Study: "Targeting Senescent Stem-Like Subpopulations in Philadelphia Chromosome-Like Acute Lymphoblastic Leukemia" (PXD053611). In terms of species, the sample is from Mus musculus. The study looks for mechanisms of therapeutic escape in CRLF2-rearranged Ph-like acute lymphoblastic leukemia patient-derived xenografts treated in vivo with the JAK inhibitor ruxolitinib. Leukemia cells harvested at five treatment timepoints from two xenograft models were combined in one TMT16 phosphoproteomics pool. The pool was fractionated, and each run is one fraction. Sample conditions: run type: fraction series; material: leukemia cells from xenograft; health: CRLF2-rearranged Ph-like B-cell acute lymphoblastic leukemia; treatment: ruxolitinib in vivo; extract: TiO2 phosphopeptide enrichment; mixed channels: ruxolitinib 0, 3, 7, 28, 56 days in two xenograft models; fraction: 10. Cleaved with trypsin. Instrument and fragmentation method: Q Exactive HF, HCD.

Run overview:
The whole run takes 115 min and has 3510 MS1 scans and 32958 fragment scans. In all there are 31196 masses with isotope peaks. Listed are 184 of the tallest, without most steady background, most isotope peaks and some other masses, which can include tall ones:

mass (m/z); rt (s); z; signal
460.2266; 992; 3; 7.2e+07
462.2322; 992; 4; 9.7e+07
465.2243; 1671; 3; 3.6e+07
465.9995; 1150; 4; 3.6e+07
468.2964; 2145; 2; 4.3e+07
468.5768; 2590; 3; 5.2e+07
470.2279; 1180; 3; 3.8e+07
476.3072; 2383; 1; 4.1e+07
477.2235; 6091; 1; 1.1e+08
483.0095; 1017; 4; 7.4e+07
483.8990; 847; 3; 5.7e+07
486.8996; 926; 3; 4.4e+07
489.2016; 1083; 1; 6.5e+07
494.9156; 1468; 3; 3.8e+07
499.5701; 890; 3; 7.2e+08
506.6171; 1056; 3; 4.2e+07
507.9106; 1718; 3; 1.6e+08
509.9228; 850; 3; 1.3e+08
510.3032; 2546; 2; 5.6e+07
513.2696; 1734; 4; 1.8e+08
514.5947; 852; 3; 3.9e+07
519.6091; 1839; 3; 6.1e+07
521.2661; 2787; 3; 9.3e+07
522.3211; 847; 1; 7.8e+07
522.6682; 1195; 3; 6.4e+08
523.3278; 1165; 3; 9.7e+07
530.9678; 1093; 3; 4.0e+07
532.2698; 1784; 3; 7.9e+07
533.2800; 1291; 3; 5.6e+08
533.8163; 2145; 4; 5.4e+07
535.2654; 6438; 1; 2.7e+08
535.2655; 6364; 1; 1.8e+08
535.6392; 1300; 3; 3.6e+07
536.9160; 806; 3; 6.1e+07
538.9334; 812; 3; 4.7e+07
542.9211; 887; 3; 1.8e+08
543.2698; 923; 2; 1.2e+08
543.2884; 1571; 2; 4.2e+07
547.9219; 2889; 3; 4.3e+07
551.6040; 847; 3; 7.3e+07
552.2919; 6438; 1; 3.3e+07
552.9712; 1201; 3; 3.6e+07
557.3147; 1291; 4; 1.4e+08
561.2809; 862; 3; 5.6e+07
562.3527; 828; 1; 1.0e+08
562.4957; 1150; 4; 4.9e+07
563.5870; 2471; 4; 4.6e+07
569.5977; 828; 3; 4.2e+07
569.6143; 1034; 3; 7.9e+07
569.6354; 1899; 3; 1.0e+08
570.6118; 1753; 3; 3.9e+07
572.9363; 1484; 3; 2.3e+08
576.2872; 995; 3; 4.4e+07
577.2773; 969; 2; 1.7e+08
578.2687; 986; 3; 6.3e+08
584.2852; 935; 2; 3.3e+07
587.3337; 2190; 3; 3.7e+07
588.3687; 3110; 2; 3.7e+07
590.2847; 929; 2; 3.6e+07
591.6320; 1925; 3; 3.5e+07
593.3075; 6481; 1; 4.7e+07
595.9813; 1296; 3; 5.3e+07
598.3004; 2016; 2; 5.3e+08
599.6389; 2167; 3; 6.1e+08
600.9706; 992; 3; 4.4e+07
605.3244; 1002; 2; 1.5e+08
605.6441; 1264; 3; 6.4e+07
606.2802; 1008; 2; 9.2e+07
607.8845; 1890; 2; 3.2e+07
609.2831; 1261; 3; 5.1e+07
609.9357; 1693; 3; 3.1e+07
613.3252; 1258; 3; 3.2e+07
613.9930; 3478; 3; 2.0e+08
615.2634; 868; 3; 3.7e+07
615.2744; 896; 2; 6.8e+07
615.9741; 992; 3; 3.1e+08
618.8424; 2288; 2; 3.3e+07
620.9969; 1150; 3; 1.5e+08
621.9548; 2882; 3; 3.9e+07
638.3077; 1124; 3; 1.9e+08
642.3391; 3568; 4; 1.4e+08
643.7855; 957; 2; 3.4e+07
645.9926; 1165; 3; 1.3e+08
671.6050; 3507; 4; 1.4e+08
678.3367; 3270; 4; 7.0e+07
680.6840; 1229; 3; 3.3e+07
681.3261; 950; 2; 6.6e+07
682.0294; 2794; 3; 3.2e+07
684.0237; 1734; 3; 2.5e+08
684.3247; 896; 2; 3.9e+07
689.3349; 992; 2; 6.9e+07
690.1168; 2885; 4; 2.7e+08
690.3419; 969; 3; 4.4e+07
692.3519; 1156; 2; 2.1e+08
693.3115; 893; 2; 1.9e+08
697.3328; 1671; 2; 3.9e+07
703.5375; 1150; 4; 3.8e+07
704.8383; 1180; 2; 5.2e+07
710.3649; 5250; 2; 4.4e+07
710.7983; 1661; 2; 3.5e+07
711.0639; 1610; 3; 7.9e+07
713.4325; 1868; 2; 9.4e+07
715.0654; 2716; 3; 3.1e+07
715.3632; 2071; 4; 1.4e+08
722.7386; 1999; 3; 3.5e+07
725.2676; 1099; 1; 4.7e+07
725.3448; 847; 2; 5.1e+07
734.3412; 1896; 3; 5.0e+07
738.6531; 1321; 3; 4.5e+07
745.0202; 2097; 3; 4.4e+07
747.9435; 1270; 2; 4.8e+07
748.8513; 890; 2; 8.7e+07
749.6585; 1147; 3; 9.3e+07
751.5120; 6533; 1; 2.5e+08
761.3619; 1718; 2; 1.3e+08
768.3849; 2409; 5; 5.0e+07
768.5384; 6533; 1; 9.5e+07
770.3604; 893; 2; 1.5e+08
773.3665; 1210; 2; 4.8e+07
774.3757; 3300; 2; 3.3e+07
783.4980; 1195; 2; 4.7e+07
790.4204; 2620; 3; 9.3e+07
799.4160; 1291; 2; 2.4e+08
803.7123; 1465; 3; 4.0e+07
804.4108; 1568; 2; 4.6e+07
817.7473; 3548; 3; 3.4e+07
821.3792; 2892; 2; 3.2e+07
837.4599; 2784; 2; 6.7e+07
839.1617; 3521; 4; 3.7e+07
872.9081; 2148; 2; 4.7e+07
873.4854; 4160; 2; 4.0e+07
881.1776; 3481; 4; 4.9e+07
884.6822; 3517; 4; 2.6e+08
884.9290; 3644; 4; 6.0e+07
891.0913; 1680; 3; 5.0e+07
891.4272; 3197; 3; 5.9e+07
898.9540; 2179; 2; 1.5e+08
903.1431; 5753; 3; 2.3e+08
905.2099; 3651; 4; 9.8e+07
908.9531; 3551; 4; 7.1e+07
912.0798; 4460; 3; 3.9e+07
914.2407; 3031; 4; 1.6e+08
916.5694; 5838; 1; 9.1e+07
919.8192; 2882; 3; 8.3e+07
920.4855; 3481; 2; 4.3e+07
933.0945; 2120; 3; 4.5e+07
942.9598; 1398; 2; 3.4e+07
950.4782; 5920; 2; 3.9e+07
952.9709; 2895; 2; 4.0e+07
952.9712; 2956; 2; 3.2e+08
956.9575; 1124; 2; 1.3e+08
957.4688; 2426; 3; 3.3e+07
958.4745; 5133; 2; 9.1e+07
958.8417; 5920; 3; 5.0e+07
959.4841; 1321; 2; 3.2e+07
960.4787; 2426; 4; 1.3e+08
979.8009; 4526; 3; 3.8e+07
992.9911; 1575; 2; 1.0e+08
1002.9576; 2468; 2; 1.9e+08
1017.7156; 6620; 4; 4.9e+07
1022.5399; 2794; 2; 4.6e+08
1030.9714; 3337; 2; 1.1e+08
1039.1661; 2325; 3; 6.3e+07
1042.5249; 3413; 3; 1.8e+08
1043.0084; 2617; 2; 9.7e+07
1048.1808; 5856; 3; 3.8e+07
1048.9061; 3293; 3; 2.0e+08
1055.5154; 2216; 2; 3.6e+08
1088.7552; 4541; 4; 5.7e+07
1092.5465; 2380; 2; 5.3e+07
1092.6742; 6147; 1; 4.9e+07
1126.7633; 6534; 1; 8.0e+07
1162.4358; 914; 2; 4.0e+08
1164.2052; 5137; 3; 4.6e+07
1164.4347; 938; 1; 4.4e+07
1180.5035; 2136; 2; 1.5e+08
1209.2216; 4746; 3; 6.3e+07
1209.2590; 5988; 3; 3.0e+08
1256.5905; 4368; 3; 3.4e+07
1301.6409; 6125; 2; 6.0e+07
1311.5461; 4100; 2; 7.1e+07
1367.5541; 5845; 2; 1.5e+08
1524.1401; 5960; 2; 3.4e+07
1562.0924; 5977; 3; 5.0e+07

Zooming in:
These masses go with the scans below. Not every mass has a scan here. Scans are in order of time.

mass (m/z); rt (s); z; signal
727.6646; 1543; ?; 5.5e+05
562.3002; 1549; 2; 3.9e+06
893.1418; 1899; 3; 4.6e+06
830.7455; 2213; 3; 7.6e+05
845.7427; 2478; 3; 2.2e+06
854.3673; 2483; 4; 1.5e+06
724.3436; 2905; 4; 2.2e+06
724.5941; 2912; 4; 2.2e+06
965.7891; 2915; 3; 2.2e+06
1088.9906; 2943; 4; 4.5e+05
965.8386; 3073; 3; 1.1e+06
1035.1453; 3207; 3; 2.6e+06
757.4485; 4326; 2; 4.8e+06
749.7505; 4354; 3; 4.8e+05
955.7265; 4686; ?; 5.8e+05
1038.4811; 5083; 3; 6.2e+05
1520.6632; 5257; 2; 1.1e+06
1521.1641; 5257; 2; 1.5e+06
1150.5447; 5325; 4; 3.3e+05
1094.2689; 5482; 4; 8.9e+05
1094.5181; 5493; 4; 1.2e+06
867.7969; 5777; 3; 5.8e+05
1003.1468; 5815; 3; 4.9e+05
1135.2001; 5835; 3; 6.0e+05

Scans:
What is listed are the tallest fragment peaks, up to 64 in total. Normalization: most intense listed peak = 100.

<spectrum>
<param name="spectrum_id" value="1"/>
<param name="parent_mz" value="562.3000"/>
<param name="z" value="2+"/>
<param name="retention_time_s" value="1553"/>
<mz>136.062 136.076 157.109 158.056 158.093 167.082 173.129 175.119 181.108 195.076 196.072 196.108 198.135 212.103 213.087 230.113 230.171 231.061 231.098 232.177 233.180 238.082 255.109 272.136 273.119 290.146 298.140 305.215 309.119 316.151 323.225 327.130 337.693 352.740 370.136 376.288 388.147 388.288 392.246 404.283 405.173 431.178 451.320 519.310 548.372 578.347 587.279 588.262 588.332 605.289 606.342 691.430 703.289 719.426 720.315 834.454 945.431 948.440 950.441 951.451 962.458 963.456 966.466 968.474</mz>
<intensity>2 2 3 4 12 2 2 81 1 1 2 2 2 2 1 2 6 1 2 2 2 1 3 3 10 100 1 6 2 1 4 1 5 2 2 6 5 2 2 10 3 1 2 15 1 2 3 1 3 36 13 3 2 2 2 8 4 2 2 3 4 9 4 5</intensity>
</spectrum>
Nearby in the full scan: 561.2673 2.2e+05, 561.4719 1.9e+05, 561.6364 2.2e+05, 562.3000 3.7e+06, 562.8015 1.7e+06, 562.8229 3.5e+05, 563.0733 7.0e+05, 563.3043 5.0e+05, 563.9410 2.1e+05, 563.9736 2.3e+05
Plausible peptides:
1) [TMTpro]-VDSIDDR (near certain)
Peak assignments: 290.15 [y2], 175.12 [y1], 605.29 [y5], 519.31 [b2], 606.34 [b3], 158.09 [y1-NH3], 273.12 [y2-NH3], 404.28 [b1], 834.45 [b5], 305.22 [cleaved tag], 376.29 [a1], 388.15 [y3-NH3], 588.33 [b3-H2O], 157.11 [y1-H2O], 691.43 [a4], 587.28 [y5-H2O], 405.17 [y3], 272.14 [y2-H2O], 719.43 [b4], 720.32 [y6], 578.35 [a3], 703.29 [y6-NH3], 588.26 [y5-NH3], 316.15 [int DSI], 231.06 [int DD], 298.14 [int DSI-H2O], 431.18 [int DSID]

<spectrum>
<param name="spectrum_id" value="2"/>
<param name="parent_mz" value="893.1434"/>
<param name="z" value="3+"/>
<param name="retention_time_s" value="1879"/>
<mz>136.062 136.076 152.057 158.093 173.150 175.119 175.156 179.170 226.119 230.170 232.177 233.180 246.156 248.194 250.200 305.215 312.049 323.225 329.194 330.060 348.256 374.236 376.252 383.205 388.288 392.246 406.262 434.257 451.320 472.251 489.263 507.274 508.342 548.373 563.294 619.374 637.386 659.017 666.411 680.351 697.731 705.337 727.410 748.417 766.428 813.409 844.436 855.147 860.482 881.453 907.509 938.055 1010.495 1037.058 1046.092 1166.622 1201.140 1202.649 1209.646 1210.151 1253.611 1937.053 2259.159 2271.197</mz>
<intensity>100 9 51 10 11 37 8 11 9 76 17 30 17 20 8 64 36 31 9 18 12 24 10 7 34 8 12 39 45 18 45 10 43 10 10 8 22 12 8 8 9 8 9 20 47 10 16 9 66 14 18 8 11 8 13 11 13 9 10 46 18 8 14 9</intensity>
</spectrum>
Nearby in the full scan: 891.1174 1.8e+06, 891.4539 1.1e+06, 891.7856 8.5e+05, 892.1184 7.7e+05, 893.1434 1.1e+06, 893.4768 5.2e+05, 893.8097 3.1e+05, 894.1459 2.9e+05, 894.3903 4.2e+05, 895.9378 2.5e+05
Plausible peptides:
1) [TMTpro]-SDS[Phospho]EK[TMTpro]K[TMTpro]EDEEGK[TMTpro] (likely)
2) [TMTpro]-S[Phospho]DSEK[TMTpro]K[TMTpro]EDEEGK[TMTpro] (long shot)
Positional isomers that this scan does not fully resolve.
Peak assignments, assuming the first: 860.48 [precursor-H3PO4 3+], 305.22 [cleaved tag], 766.43 [y4], 451.32 [y1], 489.26 [b2-H2O], 508.34 [y2], 637.39 [y3], 748.42 [y4-H2O], 907.51 [b8-H3PO4 2+], 881.45 [y5], 1010.50 [y6], 507.27 [b2], 392.25 [b1], 938.06 [y8 2+], 619.37 [y3-H2O], 705.34 [b4-H3PO4]

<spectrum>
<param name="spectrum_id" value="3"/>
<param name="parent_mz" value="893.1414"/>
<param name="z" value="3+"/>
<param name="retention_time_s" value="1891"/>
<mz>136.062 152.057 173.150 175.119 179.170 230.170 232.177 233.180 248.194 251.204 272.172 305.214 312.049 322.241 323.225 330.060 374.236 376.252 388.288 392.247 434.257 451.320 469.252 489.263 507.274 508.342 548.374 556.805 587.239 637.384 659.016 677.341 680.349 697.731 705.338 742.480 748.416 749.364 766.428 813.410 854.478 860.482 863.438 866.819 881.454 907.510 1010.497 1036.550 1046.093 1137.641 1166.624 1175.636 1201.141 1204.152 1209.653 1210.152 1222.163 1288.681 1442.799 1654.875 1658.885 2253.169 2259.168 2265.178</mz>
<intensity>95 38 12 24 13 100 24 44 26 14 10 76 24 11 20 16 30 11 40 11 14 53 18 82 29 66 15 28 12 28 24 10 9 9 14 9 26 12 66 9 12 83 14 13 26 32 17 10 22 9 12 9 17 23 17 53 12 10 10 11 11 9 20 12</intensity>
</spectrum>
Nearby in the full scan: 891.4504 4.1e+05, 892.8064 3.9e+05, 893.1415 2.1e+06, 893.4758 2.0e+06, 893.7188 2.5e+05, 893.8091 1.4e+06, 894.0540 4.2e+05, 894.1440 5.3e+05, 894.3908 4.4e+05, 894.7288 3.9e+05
Plausible peptides:
1) [TMTpro]-S[Phospho]DSEK[TMTpro]K[TMTpro]EDEEGK[TMTpro] (likely)
2) [TMTpro]-SDS[Phospho]EK[TMTpro]K[TMTpro]EDEEGK[TMTpro] (long shot)
Positional isomers that this scan does not fully resolve.
Peak assignments, assuming the first: 860.48 [precursor-H3PO4 3+], 489.26 [b2-H3PO4], 305.21 [cleaved tag], 766.43 [y4], 508.34 [y2], 451.32 [y1], 907.51 [b8-H3PO4 2+], 637.38 [y3], 748.42 [y4-H2O], 881.45 [y5], 1046.09 [y10 2+], 1010.50 [y6], 705.34 [b4-H3PO4], 863.44 [y5-H2O], 587.24 [b2], 1442.80 [y7], 1036.55 [b10-H3PO4 2+], 1137.64 [b5-H3PO4], 697.73 [y10 3+]

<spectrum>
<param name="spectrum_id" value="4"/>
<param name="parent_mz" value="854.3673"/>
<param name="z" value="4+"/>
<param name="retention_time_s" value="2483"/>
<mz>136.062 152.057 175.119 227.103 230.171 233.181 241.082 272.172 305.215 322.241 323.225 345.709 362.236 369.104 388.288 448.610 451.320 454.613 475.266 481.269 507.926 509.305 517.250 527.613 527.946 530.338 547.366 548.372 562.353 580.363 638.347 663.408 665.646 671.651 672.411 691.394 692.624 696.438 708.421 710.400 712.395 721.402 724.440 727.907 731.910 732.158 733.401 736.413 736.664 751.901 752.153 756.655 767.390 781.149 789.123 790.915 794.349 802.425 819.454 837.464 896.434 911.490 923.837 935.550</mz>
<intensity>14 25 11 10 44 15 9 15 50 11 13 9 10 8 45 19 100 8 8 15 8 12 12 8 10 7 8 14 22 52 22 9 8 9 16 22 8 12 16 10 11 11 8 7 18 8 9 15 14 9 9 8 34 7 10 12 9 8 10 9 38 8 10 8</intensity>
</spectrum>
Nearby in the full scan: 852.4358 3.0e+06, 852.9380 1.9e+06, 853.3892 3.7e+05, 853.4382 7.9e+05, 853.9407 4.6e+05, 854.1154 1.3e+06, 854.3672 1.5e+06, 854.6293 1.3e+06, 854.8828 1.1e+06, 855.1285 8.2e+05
Plausible peptides:
1) [TMTpro]-GFEEEHK[TMTpro]DSDDDS[Phospho]S[Phospho]DDEQEK[TMTpro] as its M+1 isotope (toss-up)
2) [TMTpro]-GFEEEHK[TMTpro]DS[Phospho]DDDS[Phospho]SDDEQEK[TMTpro] as its M+1 isotope (long shot)
3) [TMTpro]-GFEEEHK[TMTpro]DS[Phospho]DDDSS[Phospho]DDEQEK[TMTpro] as its M+1 isotope (long shot)
Positional isomers that this scan does not fully resolve.
Peak assignments, assuming the first: 451.32 [y1], 580.36 [y2], 305.22 [cleaved tag], 896.43 [b5], 767.39 [b4], 562.35 [y2-H2O], 691.39 [y3-NH3], 638.35 [b3], 708.42 [y3], 517.25 [b6 2+], 790.92 [b8 2+], 509.31 [b2], 819.45 [y4-H2O], 527.95 [b8 3+ M+1], 362.24 [b1], 733.40 [b7 2+], 837.46 [y4], 671.65 [b12 3+], 345.71 [y3-H2O 2+], 527.61 [b8 3+]

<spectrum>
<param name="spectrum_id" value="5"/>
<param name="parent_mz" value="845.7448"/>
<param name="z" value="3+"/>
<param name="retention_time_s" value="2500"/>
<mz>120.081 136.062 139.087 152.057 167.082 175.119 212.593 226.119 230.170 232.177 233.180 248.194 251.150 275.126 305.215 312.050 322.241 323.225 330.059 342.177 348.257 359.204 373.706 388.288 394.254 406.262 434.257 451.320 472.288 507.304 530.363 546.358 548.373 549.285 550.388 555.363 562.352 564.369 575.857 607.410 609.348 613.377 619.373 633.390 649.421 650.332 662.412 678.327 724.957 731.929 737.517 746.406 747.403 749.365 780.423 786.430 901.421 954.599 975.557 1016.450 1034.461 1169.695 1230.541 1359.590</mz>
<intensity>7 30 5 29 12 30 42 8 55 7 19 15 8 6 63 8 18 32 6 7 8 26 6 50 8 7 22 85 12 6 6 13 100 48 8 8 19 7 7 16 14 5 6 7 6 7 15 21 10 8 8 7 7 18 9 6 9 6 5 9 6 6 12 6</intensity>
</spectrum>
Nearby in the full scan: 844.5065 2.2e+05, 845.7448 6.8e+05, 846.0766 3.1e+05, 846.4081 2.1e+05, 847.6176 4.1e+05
Plausible peptides:
1) [TMTpro]-EDEAS[Phospho]T[Phospho]DVDEK[TMTpro]PK[TMTpro] (near certain)
Peak assignments: 548.37 [y2], 451.32 [y1], 305.22 [cleaved tag], 549.29 [b2], 434.26 [b1], 678.33 [b3], 749.37 [b4], 662.41 [y6 2+], 546.36 [y4-H2O 2+], 555.36 [y4 2+], 406.26 [a1], 650.33 [a3], 530.36 [y2-H2O]

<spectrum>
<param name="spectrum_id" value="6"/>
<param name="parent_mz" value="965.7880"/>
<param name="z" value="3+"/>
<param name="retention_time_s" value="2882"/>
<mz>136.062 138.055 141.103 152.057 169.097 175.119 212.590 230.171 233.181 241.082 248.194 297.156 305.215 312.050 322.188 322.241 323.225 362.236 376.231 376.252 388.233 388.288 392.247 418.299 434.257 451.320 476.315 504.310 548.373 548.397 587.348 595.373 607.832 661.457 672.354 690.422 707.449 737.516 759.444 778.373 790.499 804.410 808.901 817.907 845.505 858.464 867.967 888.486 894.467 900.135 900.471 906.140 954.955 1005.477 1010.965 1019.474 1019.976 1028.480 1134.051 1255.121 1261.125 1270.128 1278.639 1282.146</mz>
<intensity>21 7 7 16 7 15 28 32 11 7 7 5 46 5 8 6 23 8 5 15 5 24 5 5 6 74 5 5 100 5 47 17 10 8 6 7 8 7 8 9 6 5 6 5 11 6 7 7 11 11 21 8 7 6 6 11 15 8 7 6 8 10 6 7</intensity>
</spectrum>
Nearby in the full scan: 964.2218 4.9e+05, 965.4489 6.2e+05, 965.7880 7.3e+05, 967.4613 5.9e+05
Plausible peptides:
1) [TMTpro]-GRTAS[Phospho]ETRSEGSEY[Phospho]EEIPK[TMTpro] as its M+1 isotope (toss-up)
2) [TMTpro]-GRTASETRSEGS[Phospho]EY[Phospho]EEIPK[TMTpro] as its M+1 isotope (long shot)
3) [TMTpro]-GRTAS[Phospho]ETRSEGS[Phospho]EYEEIPK[TMTpro] as its M+1 isotope (long shot)
4) [TMTpro]-GRTAS[Phospho]ETRS[Phospho]EGSEYEEIPK[TMTpro] as its M+1 isotope (long shot)
Positional isomers that this scan does not fully resolve.
Peak assignments, assuming the first: 548.37 [y2], 451.32 [y1], 305.22 [cleaved tag], 1019.98 [y14 2+ M+1], 1019.47 [y14 2+], 759.44 [b5-H3PO4], 362.24 [b1], 661.46 [y3], 888.49 [b6-H3PO4], 954.96 [y13 2+], 690.42 [b4], 1010.97 [y14-NH3 2+], 790.50 [y4], 817.91 [b13-H3PO4 2+]

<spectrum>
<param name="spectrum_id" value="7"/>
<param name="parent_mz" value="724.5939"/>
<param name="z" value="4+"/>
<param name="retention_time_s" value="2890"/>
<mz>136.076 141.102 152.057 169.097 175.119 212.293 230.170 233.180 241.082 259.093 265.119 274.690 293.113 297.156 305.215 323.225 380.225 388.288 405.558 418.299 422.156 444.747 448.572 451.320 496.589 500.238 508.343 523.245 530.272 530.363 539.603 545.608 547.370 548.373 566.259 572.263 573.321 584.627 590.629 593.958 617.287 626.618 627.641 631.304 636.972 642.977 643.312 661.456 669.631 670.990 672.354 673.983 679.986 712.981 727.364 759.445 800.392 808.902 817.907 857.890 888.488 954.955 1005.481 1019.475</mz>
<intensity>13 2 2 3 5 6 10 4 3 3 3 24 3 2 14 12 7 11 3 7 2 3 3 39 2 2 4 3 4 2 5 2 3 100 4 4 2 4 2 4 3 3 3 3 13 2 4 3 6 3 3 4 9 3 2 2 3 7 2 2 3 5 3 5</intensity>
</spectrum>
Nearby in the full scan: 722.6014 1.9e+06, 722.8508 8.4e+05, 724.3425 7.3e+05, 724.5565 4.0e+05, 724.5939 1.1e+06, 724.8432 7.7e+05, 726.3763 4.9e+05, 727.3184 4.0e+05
Plausible peptides:
1) [TMTpro]-GRTAS[Phospho]ETRS[Phospho]EGSEYEEIPK[TMTpro] as its M+1 isotope (long shot)
2) [TMTpro]-GRTAS[Phospho]ETRSEGSEY[Phospho]EEIPK[TMTpro] as its M+1 isotope (long shot)
3) [TMTpro]-GRTAS[Phospho]ETRSEGS[Phospho]EYEEIPK[TMTpro] as its M+1 isotope (long shot)
4) [TMTpro]-GRT[Phospho]ASETRS[Phospho]EGSEYEEIPK[TMTpro] as its M+1 isotope (long shot)
Positional isomers that this scan does not fully resolve.
Peak assignments, assuming the first: 548.37 [y2], 451.32 [y1], 274.69 [y2 2+], 305.22 [cleaved tag], 636.97 [y13 3+], 136.08 [immonium Y], 679.99 [y14 3+], 380.23 [b5-H3PO4 2+], 1019.48 [y14 2+], 954.96 [y13 2+], 293.11 [int EY], 444.75 [b6-H3PO4 2+], 265.12 [int EY-CO], 241.08 [int EE-H2O], 661.46 [y3], 259.09 [int EE], 888.49 [b6-H3PO4], 573.32 [b8-H3PO4 2+], 759.45 [b5-H3PO4], 422.16 [int EYE], 530.36 [y2-H2O], 857.89 [b13-H3PO4 2+]

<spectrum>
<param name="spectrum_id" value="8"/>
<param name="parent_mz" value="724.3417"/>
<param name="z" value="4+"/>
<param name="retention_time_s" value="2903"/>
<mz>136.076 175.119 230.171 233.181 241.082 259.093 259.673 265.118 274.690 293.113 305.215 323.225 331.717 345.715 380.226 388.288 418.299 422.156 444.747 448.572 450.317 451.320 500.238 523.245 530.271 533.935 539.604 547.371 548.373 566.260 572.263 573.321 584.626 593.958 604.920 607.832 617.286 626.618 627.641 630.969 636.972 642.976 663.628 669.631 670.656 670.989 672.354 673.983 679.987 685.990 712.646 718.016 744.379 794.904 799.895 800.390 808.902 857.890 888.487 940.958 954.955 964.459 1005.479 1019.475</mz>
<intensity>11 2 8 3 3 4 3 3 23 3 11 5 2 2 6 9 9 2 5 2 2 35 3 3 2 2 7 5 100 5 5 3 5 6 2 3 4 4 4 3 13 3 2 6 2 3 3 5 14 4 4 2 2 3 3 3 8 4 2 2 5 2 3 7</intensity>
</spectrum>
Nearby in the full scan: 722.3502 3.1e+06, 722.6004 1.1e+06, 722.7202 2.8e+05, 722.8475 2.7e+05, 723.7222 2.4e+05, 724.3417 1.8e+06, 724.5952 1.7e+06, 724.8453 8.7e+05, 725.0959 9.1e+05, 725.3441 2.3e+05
Plausible peptides:
1) [TMTpro]-GRTAS[Phospho]ETRS[Phospho]EGSEYEEIPK[TMTpro] (toss-up)
2) [TMTpro]-GRTAS[Phospho]ETRSEGS[Phospho]EYEEIPK[TMTpro] (long shot)
3) [TMTpro]-GRTAS[Phospho]ETRSEGSEY[Phospho]EEIPK[TMTpro] (long shot)
Positional isomers that this scan does not fully resolve.
Peak assignments, assuming the first: 548.37 [y2], 451.32 [y1], 274.69 [y2 2+], 679.99 [y14 3+], 636.97 [y13 3+], 136.08 [immonium Y], 305.22 [cleaved tag], 1019.48 [y14 2+], 380.23 [b5-H3PO4 2+], 444.75 [b6-H3PO4 2+], 954.96 [y13 2+], 259.09 [int EE], 857.89 [b13-H3PO4 2+], 293.11 [int EY], 573.32 [b8-H3PO4 2+], 241.08 [int EE-H2O], 265.12 [int EY-CO], 259.67 [b2 2+], 345.72 [b4 2+], 422.16 [int EYE], 888.49 [b6-H3PO4], 604.92 [b13 3+]

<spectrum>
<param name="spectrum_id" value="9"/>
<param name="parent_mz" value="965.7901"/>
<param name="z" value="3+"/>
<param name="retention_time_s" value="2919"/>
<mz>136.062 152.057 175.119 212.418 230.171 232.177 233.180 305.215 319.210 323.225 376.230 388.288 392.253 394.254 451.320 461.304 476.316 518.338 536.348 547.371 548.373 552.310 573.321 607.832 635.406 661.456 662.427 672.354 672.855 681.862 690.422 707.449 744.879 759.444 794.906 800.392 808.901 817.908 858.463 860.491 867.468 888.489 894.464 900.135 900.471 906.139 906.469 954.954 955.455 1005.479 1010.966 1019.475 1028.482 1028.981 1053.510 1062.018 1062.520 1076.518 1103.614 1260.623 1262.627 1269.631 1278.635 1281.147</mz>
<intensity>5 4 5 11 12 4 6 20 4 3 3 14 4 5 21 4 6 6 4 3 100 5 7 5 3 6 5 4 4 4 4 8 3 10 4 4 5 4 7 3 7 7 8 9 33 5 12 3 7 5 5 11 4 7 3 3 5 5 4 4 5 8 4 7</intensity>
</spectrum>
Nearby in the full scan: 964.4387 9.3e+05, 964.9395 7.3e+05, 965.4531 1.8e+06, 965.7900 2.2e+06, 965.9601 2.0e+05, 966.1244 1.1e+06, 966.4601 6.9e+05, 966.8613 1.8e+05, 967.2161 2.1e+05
Plausible peptides:
1) [TMTpro]-GRTAS[Phospho]ETRSEGSEY[Phospho]EEIPK[TMTpro] as its M+1 isotope (likely)
2) [TMTpro]-GRTAS[Phospho]ETRSEGS[Phospho]EYEEIPK[TMTpro] as its M+1 isotope (long shot)
3) [TMTpro]-GRTAS[Phospho]ETRS[Phospho]EGSEYEEIPK[TMTpro] as its M+1 isotope (long shot)
Positional isomers that this scan does not fully resolve.
Peak assignments, assuming the first: 548.37 [y2], 451.32 [y1], 305.22 [cleaved tag], 1019.48 [y14 2+], 759.44 [b5-H3PO4], 573.32 [b8-H3PO4 2+], 955.46 [y13 2+ M+1], 888.49 [b6-H3PO4], 661.46 [y3], 518.34 [b2], 662.43 [a4], 1010.97 [y14-NH3 2+], 690.42 [b4], 817.91 [b13-H3PO4 2+], 954.95 [y13 2+]

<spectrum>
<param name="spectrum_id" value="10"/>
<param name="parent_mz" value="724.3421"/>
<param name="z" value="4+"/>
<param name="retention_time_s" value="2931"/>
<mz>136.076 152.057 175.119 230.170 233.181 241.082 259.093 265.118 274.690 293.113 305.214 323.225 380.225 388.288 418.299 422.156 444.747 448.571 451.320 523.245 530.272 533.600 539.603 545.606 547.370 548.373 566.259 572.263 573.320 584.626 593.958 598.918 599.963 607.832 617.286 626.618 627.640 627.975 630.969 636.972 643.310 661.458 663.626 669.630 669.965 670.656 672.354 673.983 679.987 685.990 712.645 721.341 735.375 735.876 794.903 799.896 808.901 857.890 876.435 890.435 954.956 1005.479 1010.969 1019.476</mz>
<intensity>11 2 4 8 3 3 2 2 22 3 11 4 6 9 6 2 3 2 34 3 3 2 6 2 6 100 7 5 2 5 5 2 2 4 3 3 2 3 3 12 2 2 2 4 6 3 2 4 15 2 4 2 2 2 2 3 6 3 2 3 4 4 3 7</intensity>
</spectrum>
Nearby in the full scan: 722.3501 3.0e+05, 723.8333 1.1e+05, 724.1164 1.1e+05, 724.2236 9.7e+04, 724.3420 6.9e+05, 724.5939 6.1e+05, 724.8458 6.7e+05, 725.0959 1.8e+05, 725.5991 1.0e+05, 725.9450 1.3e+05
Plausible peptides:
1) [TMTpro]-GRTAS[Phospho]ETRS[Phospho]EGSEYEEIPK[TMTpro] (toss-up)
2) [TMTpro]-GRT[Phospho]ASETRS[Phospho]EGSEYEEIPK[TMTpro] (long shot)
3) [TMTpro]-GRTAS[Phospho]ETRSEGS[Phospho]EYEEIPK[TMTpro] (long shot)
4) [TMTpro]-GRTAS[Phospho]ET[Phospho]RSEGSEYEEIPK[TMTpro] (long shot)
Positional isomers that this scan does not fully resolve.
Peak assignments, assuming the first: 548.37 [y2], 451.32 [y1], 274.69 [y2 2+], 679.99 [y14 3+], 636.97 [y13 3+], 136.08 [immonium Y], 305.21 [cleaved tag], 1019.48 [y14 2+], 380.23 [b5-H3PO4 2+], 954.96 [y13 2+], 241.08 [int EE-H2O], 444.75 [b6-H3PO4 2+], 857.89 [b13-H3PO4 2+], 293.11 [int EY], 1010.97 [y14-NH3 2+], 259.09 [int EE], 422.16 [int EYE], 265.12 [int EY-CO], 573.32 [b8-H3PO4 2+], 661.46 [y3], 721.34 [b10-H3PO4 2+]

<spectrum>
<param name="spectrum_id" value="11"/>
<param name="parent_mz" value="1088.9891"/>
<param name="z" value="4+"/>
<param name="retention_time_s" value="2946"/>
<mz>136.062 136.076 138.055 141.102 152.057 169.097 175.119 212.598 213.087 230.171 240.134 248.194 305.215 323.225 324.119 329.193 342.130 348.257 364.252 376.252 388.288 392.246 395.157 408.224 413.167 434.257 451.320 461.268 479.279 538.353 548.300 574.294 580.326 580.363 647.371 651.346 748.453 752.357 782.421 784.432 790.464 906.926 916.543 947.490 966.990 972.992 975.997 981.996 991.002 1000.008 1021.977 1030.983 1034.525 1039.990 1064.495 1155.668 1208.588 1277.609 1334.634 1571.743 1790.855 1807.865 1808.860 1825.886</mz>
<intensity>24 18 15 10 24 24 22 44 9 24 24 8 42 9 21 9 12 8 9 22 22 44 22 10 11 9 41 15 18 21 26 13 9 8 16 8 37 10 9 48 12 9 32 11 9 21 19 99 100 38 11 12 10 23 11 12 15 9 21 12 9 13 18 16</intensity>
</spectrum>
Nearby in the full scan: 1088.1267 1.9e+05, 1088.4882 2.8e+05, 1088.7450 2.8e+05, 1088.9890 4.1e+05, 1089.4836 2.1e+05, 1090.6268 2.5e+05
Plausible peptides: no confident match

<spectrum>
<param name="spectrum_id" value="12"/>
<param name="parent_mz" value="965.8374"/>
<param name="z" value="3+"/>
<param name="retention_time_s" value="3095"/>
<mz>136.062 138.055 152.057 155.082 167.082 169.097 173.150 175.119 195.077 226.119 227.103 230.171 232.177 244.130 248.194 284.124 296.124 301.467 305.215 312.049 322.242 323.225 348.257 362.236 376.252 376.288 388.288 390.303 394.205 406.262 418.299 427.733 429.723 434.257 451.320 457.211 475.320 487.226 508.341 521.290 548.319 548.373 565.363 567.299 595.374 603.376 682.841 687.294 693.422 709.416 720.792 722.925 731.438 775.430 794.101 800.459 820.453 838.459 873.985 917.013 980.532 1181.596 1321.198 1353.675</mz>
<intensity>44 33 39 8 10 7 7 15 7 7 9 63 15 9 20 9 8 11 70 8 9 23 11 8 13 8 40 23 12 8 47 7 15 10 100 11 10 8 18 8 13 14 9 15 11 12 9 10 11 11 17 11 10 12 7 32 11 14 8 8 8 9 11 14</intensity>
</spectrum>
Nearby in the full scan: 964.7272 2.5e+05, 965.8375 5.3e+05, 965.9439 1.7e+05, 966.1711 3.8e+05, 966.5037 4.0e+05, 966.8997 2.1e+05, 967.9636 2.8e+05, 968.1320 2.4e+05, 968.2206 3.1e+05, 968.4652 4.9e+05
Plausible peptides:
1) [TMTpro]-LGQQS[Phospho]PK[TMTpro]DTAEVDENSGK[TMTpro] (near certain)
Peak assignments: 451.32 [y1], 305.22 [cleaved tag], 418.30 [b1], 800.46 [b5-H3PO4], 390.30 [a1], 508.34 [y2], 838.46 [y5], 1353.68 [y10], 603.38 [b3], 595.37 [y3], 722.93 [b8-H3PO4 2+], 820.45 [y5-H2O], 709.42 [y4], 475.32 [b2], 731.44 [b4], 1181.60 [y8], 980.53 [b13-H3PO4 2+]

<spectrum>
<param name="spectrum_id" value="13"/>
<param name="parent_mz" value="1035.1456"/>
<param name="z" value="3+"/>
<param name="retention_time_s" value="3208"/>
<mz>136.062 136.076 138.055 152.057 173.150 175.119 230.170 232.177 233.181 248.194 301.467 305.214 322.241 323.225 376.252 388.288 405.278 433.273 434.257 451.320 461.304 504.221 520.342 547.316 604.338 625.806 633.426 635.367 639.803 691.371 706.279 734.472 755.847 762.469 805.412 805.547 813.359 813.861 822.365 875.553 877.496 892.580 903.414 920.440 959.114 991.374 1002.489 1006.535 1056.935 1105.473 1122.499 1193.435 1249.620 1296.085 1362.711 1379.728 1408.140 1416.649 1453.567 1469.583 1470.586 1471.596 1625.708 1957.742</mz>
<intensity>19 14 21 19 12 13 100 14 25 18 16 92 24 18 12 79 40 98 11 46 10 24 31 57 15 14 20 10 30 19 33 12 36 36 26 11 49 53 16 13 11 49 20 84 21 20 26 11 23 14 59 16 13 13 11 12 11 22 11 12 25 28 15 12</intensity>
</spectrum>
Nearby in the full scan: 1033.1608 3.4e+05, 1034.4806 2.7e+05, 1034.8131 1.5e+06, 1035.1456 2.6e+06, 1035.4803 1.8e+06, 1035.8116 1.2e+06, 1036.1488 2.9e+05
Plausible peptides:
1) [TMTpro]-QNGSNDSDRY[Phospho]S[Phospho]DNDEGK[TMTpro]K[TMTpro] as its M+2 isotope (near certain)
Peak assignments: 433.27 [b1], 305.21 [cleaved tag], 920.44 [b6], 1122.50 [b8], 547.32 [b2], 451.32 [y1], 405.28 [a1], 639.80 [b9 2+], 805.41 [b5], 903.41 [b6-NH3], 691.37 [b4], 604.34 [b3], 136.08 [immonium Y], 1105.47 [b8-NH3]

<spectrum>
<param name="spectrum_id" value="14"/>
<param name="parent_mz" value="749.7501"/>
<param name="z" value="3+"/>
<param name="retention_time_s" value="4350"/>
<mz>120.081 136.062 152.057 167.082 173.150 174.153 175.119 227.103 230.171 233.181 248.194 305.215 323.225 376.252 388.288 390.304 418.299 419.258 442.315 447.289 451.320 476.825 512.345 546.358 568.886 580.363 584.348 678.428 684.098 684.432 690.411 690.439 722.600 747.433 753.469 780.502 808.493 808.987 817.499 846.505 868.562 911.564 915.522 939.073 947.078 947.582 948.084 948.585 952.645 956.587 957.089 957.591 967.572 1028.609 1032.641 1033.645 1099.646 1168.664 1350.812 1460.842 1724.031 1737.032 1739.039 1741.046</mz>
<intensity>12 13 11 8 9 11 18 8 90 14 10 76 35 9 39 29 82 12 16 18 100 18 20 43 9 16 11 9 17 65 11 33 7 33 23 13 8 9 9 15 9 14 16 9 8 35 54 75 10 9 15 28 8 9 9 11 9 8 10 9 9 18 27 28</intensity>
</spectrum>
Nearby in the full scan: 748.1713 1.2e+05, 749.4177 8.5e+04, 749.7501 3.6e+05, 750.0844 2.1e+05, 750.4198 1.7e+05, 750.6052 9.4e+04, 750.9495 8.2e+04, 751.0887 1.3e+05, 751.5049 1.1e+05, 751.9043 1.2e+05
Plausible peptides:
1) [TMTpro]-LQGSGVS[Phospho]LAS[Phospho]K[TMTpro]K[TMTpro] (near certain)
Peak assignments: 451.32 [y1], 418.30 [b1], 305.22 [cleaved tag], 546.36 [b2], 747.43 [b5], 390.30 [a1], 512.35 [y4-H3PO4 2+], 476.83 [y3-H3PO4 2+], 915.52 [b7-H3PO4], 442.32 [y2 2+], 846.51 [b6], 690.41 [b4], 952.65 [y3-H3PO4], 568.89 [y5-H3PO4 2+], 1028.61 [b8-H3PO4], 1099.65 [b9-H3PO4]

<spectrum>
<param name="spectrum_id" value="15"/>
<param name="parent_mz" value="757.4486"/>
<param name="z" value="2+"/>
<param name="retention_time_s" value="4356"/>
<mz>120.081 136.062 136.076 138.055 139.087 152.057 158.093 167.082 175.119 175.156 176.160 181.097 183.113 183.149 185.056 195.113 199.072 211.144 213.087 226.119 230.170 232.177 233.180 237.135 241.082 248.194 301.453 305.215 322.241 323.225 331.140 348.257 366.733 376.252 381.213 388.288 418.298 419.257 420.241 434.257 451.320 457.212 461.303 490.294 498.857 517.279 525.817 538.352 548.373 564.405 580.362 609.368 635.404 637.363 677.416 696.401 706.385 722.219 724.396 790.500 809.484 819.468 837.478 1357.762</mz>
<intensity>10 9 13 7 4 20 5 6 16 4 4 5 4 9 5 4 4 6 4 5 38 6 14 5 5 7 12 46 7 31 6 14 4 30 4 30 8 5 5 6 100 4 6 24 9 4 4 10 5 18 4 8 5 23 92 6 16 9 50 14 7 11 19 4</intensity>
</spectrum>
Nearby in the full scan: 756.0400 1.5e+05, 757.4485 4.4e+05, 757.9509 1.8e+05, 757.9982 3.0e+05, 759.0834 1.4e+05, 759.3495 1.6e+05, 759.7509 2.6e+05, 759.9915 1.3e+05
Plausible peptides:
1) [TMTpro]-ANFSLPEK[TMTpro] (near certain)
Peak assignments: 451.32 [y1], 677.42 [y3], 724.40 [b4], 305.22 [cleaved tag], 376.25 [b1], 490.29 [b2], 637.36 [b3], 837.48 [b5], 706.39 [b4-H2O], 790.50 [y4], 348.26 [a1], 819.47 [b5-H2O], 120.08 [immonium F], 183.15 [int LP-CO], 609.37 [a3], 809.48 [a5], 696.40 [a4], 211.14 [int LP], 580.36 [y2]

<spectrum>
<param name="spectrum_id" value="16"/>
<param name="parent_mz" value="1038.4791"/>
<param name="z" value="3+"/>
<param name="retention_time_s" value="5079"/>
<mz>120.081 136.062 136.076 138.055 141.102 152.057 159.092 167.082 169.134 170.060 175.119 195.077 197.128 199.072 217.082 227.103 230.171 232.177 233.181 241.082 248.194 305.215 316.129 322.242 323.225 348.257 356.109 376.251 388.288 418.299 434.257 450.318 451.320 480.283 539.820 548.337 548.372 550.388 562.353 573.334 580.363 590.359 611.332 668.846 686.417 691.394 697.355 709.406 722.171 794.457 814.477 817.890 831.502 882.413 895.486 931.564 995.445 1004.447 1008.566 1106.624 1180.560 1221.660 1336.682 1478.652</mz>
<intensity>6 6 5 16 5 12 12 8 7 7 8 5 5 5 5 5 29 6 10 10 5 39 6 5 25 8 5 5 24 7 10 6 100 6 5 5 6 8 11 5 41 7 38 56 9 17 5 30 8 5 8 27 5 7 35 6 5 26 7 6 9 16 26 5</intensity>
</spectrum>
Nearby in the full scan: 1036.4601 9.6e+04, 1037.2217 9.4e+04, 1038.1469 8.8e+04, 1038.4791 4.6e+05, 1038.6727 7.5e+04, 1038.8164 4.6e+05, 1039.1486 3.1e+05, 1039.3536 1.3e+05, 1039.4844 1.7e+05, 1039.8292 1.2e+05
Plausible peptides:
1) [TMTpro]-ERIQQFDDGGS[Phospho]DEEDIWEEK[TMTpro] (near certain)
Peak assignments: 451.32 [y1], 668.85 [b8 2+], 580.36 [y2], 305.22 [cleaved tag], 611.33 [b7 2+], 895.49 [y4], 709.41 [y3], 817.89 [b12-H3PO4 2+], 1004.45 [b15-H3PO4 2+], 1336.68 [b8], 691.39 [y3-H2O], 1221.66 [b7], 159.09 [immonium W], 562.35 [y2-H2O], 434.26 [b1], 686.42 [b3-NH3], 814.48 [b4-NH3], 590.36 [b2], 1008.57 [y5], 882.41 [b13-H3PO4 2+], 480.28 [b5 2+], 1106.62 [b6], 316.13 [int WE], 120.08 [immonium F], 573.33 [b2-NH3], 831.50 [b4], 697.36 [b9 2+]

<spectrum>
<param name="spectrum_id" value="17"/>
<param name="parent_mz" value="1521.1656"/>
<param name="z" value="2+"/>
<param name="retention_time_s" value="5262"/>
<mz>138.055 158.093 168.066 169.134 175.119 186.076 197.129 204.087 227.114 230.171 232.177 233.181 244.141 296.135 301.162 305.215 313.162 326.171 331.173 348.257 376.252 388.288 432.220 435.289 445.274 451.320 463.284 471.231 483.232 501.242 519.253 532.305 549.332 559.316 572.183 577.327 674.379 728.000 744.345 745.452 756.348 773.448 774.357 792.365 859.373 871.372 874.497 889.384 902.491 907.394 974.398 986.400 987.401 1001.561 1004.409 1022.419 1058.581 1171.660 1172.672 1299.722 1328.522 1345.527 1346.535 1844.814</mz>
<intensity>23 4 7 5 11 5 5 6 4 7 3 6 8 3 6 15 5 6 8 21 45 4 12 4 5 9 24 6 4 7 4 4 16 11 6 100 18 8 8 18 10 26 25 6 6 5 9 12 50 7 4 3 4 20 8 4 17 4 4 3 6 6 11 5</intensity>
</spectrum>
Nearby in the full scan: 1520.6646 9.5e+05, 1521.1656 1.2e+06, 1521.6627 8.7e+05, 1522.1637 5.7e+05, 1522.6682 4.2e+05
Plausible peptides:
1) [TMTpro]-ASNPVEVGIQVT[Phospho]PEDDDC[Carbamidomethyl]LSTSS[Phospho]R as its M+1 isotope (very likely)
2) [TMTpro]-ASNPVEVGIQVT[Phospho]PEDDDC[Carbamidomethyl]LSTS[Phospho]SR as its M+1 isotope (long shot)
Positional isomers that this scan does not fully resolve.
Peak assignments, assuming the first: 577.33 [b3], 902.49 [b6], 376.25 [b1], 773.45 [b5], 463.28 [b2], 348.26 [a1], 1001.56 [b7], 745.45 [a5], 674.38 [b4], 1058.58 [b8], 549.33 [a3], 305.22 [cleaved tag], 432.22 [y4-H3PO4], 559.32 [b3-H2O], 175.12 [y1], 874.50 [a6], 244.14 [y2-H3PO4], 331.17 [y3-H3PO4], 907.39 [y8-H3PO4], 326.17 [int PVE], 792.37 [y7-H3PO4], 572.18 [int PEDDD], 445.27 [b2-H2O], 169.13 [int PV-CO], 197.13 [int PV], 158.09 [y1-NH3], 435.29 [a2], 519.25 [y5-H3PO4], 1172.67 [b9 M+1], 1171.66 [b9], 1022.42 [y9-H3PO4], 1299.72 [b10]

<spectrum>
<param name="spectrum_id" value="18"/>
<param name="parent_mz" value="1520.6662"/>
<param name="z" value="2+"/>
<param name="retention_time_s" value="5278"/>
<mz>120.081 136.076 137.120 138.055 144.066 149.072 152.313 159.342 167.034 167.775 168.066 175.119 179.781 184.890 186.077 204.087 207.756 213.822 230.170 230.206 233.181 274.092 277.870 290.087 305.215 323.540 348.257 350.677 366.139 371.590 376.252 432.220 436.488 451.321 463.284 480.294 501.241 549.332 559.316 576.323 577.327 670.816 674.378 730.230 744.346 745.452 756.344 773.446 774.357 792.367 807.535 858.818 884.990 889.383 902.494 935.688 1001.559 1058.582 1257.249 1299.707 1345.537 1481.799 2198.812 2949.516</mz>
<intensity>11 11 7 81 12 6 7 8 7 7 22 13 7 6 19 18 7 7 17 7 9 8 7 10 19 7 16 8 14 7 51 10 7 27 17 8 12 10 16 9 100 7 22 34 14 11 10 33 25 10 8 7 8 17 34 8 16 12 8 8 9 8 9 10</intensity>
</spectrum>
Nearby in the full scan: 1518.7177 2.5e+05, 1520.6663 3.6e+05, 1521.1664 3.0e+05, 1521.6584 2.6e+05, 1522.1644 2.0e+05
Plausible peptides:
1) [TMTpro]-ASNPVEVGIQVT[Phospho]PEDDDC[Carbamidomethyl]LSTSS[Phospho]R (toss-up)
2) [TMTpro]-ASNPVEVGIQVT[Phospho]PEDDDC[Carbamidomethyl]LSTS[Phospho]SR (long shot)
3) [TMTpro]-ASNPVEVGIQVT[Phospho]PEDDDC[Carbamidomethyl]LST[Phospho]SSR (long shot)
Positional isomers that this scan does not fully resolve.
Peak assignments, assuming the first: 577.33 [b3], 376.25 [b1], 902.49 [b6], 773.45 [b5], 674.38 [b4], 305.22 [cleaved tag], 463.28 [b2], 559.32 [b3-H2O], 348.26 [a1], 1001.56 [b7], 175.12 [y1], 1058.58 [b8], 745.45 [a5], 549.33 [a3], 792.37 [y7-H3PO4], 432.22 [y4-H3PO4]

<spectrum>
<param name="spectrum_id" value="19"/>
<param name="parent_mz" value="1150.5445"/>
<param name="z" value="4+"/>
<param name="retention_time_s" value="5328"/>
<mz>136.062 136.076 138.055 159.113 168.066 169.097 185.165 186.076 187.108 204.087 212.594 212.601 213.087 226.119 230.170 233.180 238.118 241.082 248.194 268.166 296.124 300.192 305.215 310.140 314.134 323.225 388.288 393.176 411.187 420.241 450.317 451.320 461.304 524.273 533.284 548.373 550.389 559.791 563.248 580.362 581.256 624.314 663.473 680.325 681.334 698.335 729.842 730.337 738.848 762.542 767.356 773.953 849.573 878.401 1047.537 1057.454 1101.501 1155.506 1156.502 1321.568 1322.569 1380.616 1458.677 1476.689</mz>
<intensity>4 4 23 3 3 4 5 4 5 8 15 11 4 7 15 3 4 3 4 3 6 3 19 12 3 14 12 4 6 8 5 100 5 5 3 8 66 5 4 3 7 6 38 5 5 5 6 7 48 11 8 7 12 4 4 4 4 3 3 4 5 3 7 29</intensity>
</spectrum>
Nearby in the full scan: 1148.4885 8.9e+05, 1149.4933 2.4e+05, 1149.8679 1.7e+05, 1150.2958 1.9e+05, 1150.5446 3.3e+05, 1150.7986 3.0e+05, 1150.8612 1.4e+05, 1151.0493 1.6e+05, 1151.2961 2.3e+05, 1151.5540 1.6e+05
Plausible peptides:
1) [TMTpro]-DREEAAAAENDPES[Phospho]PAEAS[Phospho]DHGLPQPPDTSTVSVIVK[TMTpro] as its M+1 isotope (toss-up)
2) [TMTpro]-DREEAAAAENDPES[Phospho]PAEASDHGLPQPPDTS[Phospho]TVSVIVK[TMTpro] as its M+1 isotope (long shot)
3) [TMTpro]-DREEAAAAENDPES[Phospho]PAEASDHGLPQPPDT[Phospho]STVSVIVK[TMTpro] as its M+1 isotope (long shot)
4) [TMTpro]-DREEAAAAENDPES[Phospho]PAEASDHGLPQPPDTST[Phospho]VSVIVK[TMTpro] as its M+1 isotope (long shot)
Positional isomers that this scan does not fully resolve.
Peak assignments, assuming the first: 451.32 [y1], 550.39 [y2], 738.85 [b11 2+], 663.47 [y3], 1476.69 [b11], 305.22 [cleaved tag], 849.57 [y5], 310.14 [int PPD], 762.54 [y4], 420.24 [b1], 1458.68 [b11-H2O], 773.95 [y12 2+], 226.12 [int PQ], 730.34 [b11-NH3 2+], 624.31 [b9 2+], 411.19 [int PPDT], 729.84 [b11-H2O 2+], 296.12 [int PDT-H2O], 524.27 [b7 2+], 681.33 [b10 2+], 559.79 [b8 2+], 187.11 [int VS], 1047.54 [b7], 213.09 [int DP], 169.10 [int PA], 159.11 [int VS-CO], 300.19 [int SVI], 314.13 [int PDT], 268.17 [int GLP]

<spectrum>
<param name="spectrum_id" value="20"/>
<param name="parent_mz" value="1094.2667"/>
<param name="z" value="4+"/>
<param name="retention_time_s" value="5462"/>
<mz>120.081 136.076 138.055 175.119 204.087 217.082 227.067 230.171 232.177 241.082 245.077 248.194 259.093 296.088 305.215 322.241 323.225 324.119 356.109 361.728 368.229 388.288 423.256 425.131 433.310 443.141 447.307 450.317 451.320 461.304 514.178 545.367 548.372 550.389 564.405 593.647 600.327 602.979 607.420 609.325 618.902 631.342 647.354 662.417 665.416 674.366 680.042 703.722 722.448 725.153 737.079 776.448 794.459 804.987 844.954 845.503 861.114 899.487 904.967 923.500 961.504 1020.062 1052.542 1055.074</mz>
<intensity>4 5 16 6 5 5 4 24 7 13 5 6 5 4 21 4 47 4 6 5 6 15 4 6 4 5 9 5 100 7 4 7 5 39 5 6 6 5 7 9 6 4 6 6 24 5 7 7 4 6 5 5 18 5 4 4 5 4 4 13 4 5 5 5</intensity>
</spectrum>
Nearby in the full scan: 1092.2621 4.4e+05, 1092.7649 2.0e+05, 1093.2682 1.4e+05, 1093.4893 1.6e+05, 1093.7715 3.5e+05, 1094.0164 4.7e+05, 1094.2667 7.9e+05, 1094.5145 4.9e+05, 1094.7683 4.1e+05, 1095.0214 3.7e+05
Plausible peptides:
1) [TMTpro]-GVK[TMTpro]PVFSIGDEEEY[Phospho]DTDEIDSSSM[Oxidation]SDDDRK[TMTpro] (long shot)
2) [TMTpro]-GVK[TMTpro]PVFSIGDEEEYDTDEIDS[Phospho]SSM[Oxidation]SDDDRK[TMTpro] (long shot)
3) [TMTpro]-GVK[TMTpro]PVFSIGDEEEYDT[Phospho]DEIDSSSM[Oxidation]SDDDRK[TMTpro] (long shot)
4) [TMTpro]-GVK[TMTpro]PVFSIGDEEEYDTDEIDSSSM[Oxidation]S[Phospho]DDDRK[TMTpro] (long shot)
Positional isomers that this scan does not fully resolve.
Peak assignments, assuming the first: 451.32 [y1], 305.22 [cleaved tag], 447.31 [b3 2+], 545.37 [b5 2+], 607.42 [y2], 461.30 [b2], 618.90 [b6 2+], 662.42 [b7 2+], 361.73 [y3 2+], 804.99 [b10 2+], 136.08 [immonium Y], 433.31 [a2], 722.45 [y3], 120.08 [immonium F]

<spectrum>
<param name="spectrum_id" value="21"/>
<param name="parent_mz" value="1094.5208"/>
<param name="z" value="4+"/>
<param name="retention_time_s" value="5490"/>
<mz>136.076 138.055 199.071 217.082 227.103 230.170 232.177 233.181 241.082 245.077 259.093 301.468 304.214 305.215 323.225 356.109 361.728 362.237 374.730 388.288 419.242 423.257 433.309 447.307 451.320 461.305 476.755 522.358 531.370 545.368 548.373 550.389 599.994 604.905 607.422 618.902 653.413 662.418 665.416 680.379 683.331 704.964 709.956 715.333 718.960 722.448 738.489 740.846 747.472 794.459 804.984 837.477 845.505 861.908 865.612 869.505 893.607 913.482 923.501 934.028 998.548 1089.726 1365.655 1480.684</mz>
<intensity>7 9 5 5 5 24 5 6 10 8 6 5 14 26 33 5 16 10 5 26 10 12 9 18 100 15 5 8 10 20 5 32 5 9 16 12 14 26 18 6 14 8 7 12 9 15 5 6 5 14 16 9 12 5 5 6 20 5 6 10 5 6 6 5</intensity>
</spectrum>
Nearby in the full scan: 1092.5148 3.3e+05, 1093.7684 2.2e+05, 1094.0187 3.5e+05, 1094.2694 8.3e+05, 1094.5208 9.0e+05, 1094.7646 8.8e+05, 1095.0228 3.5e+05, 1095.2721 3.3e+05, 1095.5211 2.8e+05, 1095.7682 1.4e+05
Plausible peptides:
1) [TMTpro]-GVK[TMTpro]PVFSIGDEEEYDTDEIDSS[Phospho]SM[Oxidation]SDDDRK[TMTpro] as its M+1 isotope (long shot)
2) [TMTpro]-GVK[TMTpro]PVFSIGDEEEYDTDEIDS[Phospho]SSM[Oxidation]SDDDRK[TMTpro] as its M+1 isotope (long shot)
3) [TMTpro]-GVK[TMTpro]PVFSIGDEEEYDTDEIDSSSM[Oxidation]S[Phospho]DDDRK[TMTpro] as its M+1 isotope (long shot)
4) [TMTpro]-GVK[TMTpro]PVFSIGDEEEYDTDEIDSSS[Phospho]M[Oxidation]SDDDRK[TMTpro] as its M+1 isotope (long shot)
Positional isomers that this scan does not fully resolve.
Peak assignments, assuming the first: 451.32 [y1], 305.22 [cleaved tag], 662.42 [b7 2+], 545.37 [b5 2+], 893.61 [b3], 447.31 [b3 2+], 361.73 [y3 2+], 607.42 [y2], 804.98 [b10 2+], 461.31 [b2], 722.45 [y3], 653.41 [b7-H2O 2+], 304.21 [y2 2+], 715.33 [y10-H3PO4 2+], 618.90 [b6 2+], 362.24 [b1], 934.03 [b12 2+], 241.08 [int EE-H2O], 419.24 [y4 2+], 837.48 [y4], 433.31 [a2], 718.96 [b8 2+], 245.08 [int DE], 709.96 [b8-H2O 2+], 136.08 [immonium Y], 259.09 [int EE], 869.51 [b11 2+], 1089.73 [b5], 199.07 [int DT-H2O], 998.55 [b13 2+], 865.61 [a3], 217.08 [int DT], 747.47 [b9 2+], 476.76 [y5 2+]

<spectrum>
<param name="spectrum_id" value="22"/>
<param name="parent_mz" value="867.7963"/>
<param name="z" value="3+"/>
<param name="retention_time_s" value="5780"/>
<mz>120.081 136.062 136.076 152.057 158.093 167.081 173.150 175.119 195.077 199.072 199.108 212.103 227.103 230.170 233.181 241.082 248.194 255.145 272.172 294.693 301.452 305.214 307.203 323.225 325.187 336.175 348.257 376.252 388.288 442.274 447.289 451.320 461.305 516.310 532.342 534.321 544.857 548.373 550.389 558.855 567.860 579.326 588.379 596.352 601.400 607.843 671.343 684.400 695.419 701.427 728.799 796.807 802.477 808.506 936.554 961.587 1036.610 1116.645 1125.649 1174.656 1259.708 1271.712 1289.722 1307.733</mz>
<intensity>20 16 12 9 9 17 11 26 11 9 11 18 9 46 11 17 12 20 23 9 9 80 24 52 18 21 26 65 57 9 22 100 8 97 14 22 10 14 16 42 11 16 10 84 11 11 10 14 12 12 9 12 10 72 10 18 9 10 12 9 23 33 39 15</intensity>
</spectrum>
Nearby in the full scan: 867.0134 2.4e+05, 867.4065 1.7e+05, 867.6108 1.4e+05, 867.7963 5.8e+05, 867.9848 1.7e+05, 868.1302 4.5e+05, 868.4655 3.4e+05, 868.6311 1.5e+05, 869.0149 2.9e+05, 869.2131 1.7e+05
Plausible peptides:
1) [TMTpro]-AAS[Phospho]PAK[TMTpro]PSS[Phospho]LDLVPNLPR (likely)
2) [TMTpro]-AAS[Phospho]PAK[TMTpro]PS[Phospho]SLDLVPNLPR (long shot)
Positional isomers that this scan does not fully resolve.
Peak assignments, assuming the first: 516.31 [b3-H3PO4], 596.35 [y5], 305.21 [cleaved tag], 808.51 [y7], 376.25 [b1], 558.86 [b6-H3PO4 2+], 1289.72 [y12-H3PO4], 348.26 [a1], 175.12 [y1], 272.17 [y2], 447.29 [b2], 255.15 [y2-NH3], 325.19 [int PNL], 579.33 [y5-NH3], 684.40 [b5-H3PO4], 695.42 [y6], 607.84 [b6 2+], 601.40 [int PAK[TMTpro]], 1036.61 [y9], 158.09 [y1-NH3]

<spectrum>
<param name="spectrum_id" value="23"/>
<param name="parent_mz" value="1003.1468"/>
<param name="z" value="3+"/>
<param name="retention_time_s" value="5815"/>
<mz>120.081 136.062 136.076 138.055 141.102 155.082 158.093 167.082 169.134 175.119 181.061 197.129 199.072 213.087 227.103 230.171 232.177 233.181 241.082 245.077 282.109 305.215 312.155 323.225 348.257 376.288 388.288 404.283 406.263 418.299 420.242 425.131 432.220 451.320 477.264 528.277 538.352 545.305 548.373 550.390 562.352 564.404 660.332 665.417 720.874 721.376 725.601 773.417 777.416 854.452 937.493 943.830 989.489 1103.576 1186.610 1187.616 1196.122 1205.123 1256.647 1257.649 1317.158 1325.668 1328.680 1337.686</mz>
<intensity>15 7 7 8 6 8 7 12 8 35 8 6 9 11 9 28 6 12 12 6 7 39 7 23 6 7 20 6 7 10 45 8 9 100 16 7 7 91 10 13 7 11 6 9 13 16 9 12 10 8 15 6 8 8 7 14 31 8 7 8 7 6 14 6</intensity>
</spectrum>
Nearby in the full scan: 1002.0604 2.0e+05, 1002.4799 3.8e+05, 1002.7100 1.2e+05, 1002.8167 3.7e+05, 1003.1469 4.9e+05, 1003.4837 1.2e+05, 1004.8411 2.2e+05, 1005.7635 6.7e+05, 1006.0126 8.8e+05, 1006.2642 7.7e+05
Plausible peptides:
1) [TMTpro]-DGPPS[Phospho]ALGSRESLAT[Phospho]LSELDLGAER as its M+2 isotope (toss-up)
2) [TMTpro]-DGPPSALGSRES[Phospho]LAT[Phospho]LSELDLGAER as its M+2 isotope (long shot)
3) [TMTpro]-DGPPSALGS[Phospho]RESLAT[Phospho]LSELDLGAER as its M+2 isotope (long shot)
4) [TMTpro]-DGPPS[Phospho]ALGSRESLATLS[Phospho]ELDLGAER as its M+2 isotope (long shot)
Positional isomers that this scan does not fully resolve.
Peak assignments, assuming the first: 545.31 [y5], 420.24 [b1], 305.22 [cleaved tag], 175.12 [y1], 721.38 [b12-H3PO4 2+ M+1], 477.26 [b2], 720.87 [b12-H3PO4 2+], 773.42 [y7], 777.42 [b13-H3PO4 2+], 432.22 [y4], 1257.65 [y12-H3PO4 M+1], 989.49 [y9], 1256.65 [y12-H3PO4], 528.28 [y5-NH3], 158.09 [y1-NH3], 660.33 [y6]

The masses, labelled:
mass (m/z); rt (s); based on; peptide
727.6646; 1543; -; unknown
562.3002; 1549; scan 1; [TMTpro]-VDSIDDR
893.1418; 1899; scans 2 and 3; [TMTpro]-SDS[Phospho]EK[TMTpro]K[TMTpro]EDEEGK[TMTpro] (site uncertain)
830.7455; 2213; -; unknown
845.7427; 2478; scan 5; [TMTpro]-EDEAS[Phospho]T[Phospho]DVDEK[TMTpro]PK[TMTpro]
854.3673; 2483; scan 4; [TMTpro]-GFEEEHK[TMTpro]DSDDDS[Phospho]S[Phospho]DDEQEK[TMTpro] as its M+1 isotope (site uncertain)
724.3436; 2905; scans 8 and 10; [TMTpro]-GRTAS[Phospho]ETRS[Phospho]EGSEYEEIPK[TMTpro] (only a guess)
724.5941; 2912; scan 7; [TMTpro]-GRTAS[Phospho]ETRS[Phospho]EGSEYEEIPK[TMTpro] as its M+1 isotope (only a guess)
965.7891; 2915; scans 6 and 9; [TMTpro]-GRTAS[Phospho]ETRSEGSEY[Phospho]EEIPK[TMTpro] as its M+1 isotope (uncertain)
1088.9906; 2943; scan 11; unknown
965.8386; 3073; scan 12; [TMTpro]-LGQQS[Phospho]PK[TMTpro]DTAEVDENSGK[TMTpro]
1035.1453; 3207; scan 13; [TMTpro]-QNGSNDSDRY[Phospho]S[Phospho]DNDEGK[TMTpro]K[TMTpro] as its M+2 isotope
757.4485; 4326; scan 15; [TMTpro]-ANFSLPEK[TMTpro]
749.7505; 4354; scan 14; [TMTpro]-LQGSGVS[Phospho]LAS[Phospho]K[TMTpro]K[TMTpro]
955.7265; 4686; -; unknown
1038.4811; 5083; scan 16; [TMTpro]-ERIQQFDDGGS[Phospho]DEEDIWEEK[TMTpro]
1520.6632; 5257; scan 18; [TMTpro]-ASNPVEVGIQVT[Phospho]PEDDDC[Carbamidomethyl]LSTSS[Phospho]R (site uncertain)
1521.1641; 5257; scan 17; [TMTpro]-ASNPVEVGIQVT[Phospho]PEDDDC[Carbamidomethyl]LSTSS[Phospho]R as its M+1 isotope (site uncertain)
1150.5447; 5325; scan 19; [TMTpro]-DREEAAAAENDPES[Phospho]PAEAS[Phospho]DHGLPQPPDTSTVSVIVK[TMTpro] as its M+1 isotope (uncertain)
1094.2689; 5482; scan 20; [TMTpro]-GVK[TMTpro]PVFSIGDEEEY[Phospho]DTDEIDSSSM[Oxidation]SDDDRK[TMTpro] (only a guess)
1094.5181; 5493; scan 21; [TMTpro]-GVK[TMTpro]PVFSIGDEEEYDTDEIDSS[Phospho]SM[Oxidation]SDDDRK[TMTpro] as its M+1 isotope (site uncertain)
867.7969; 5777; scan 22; [TMTpro]-AAS[Phospho]PAK[TMTpro]PSS[Phospho]LDLVPNLPR (site uncertain)
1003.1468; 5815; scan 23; [TMTpro]-DGPPS[Phospho]ALGSRESLAT[Phospho]LSELDLGAER as its M+2 isotope (site uncertain)
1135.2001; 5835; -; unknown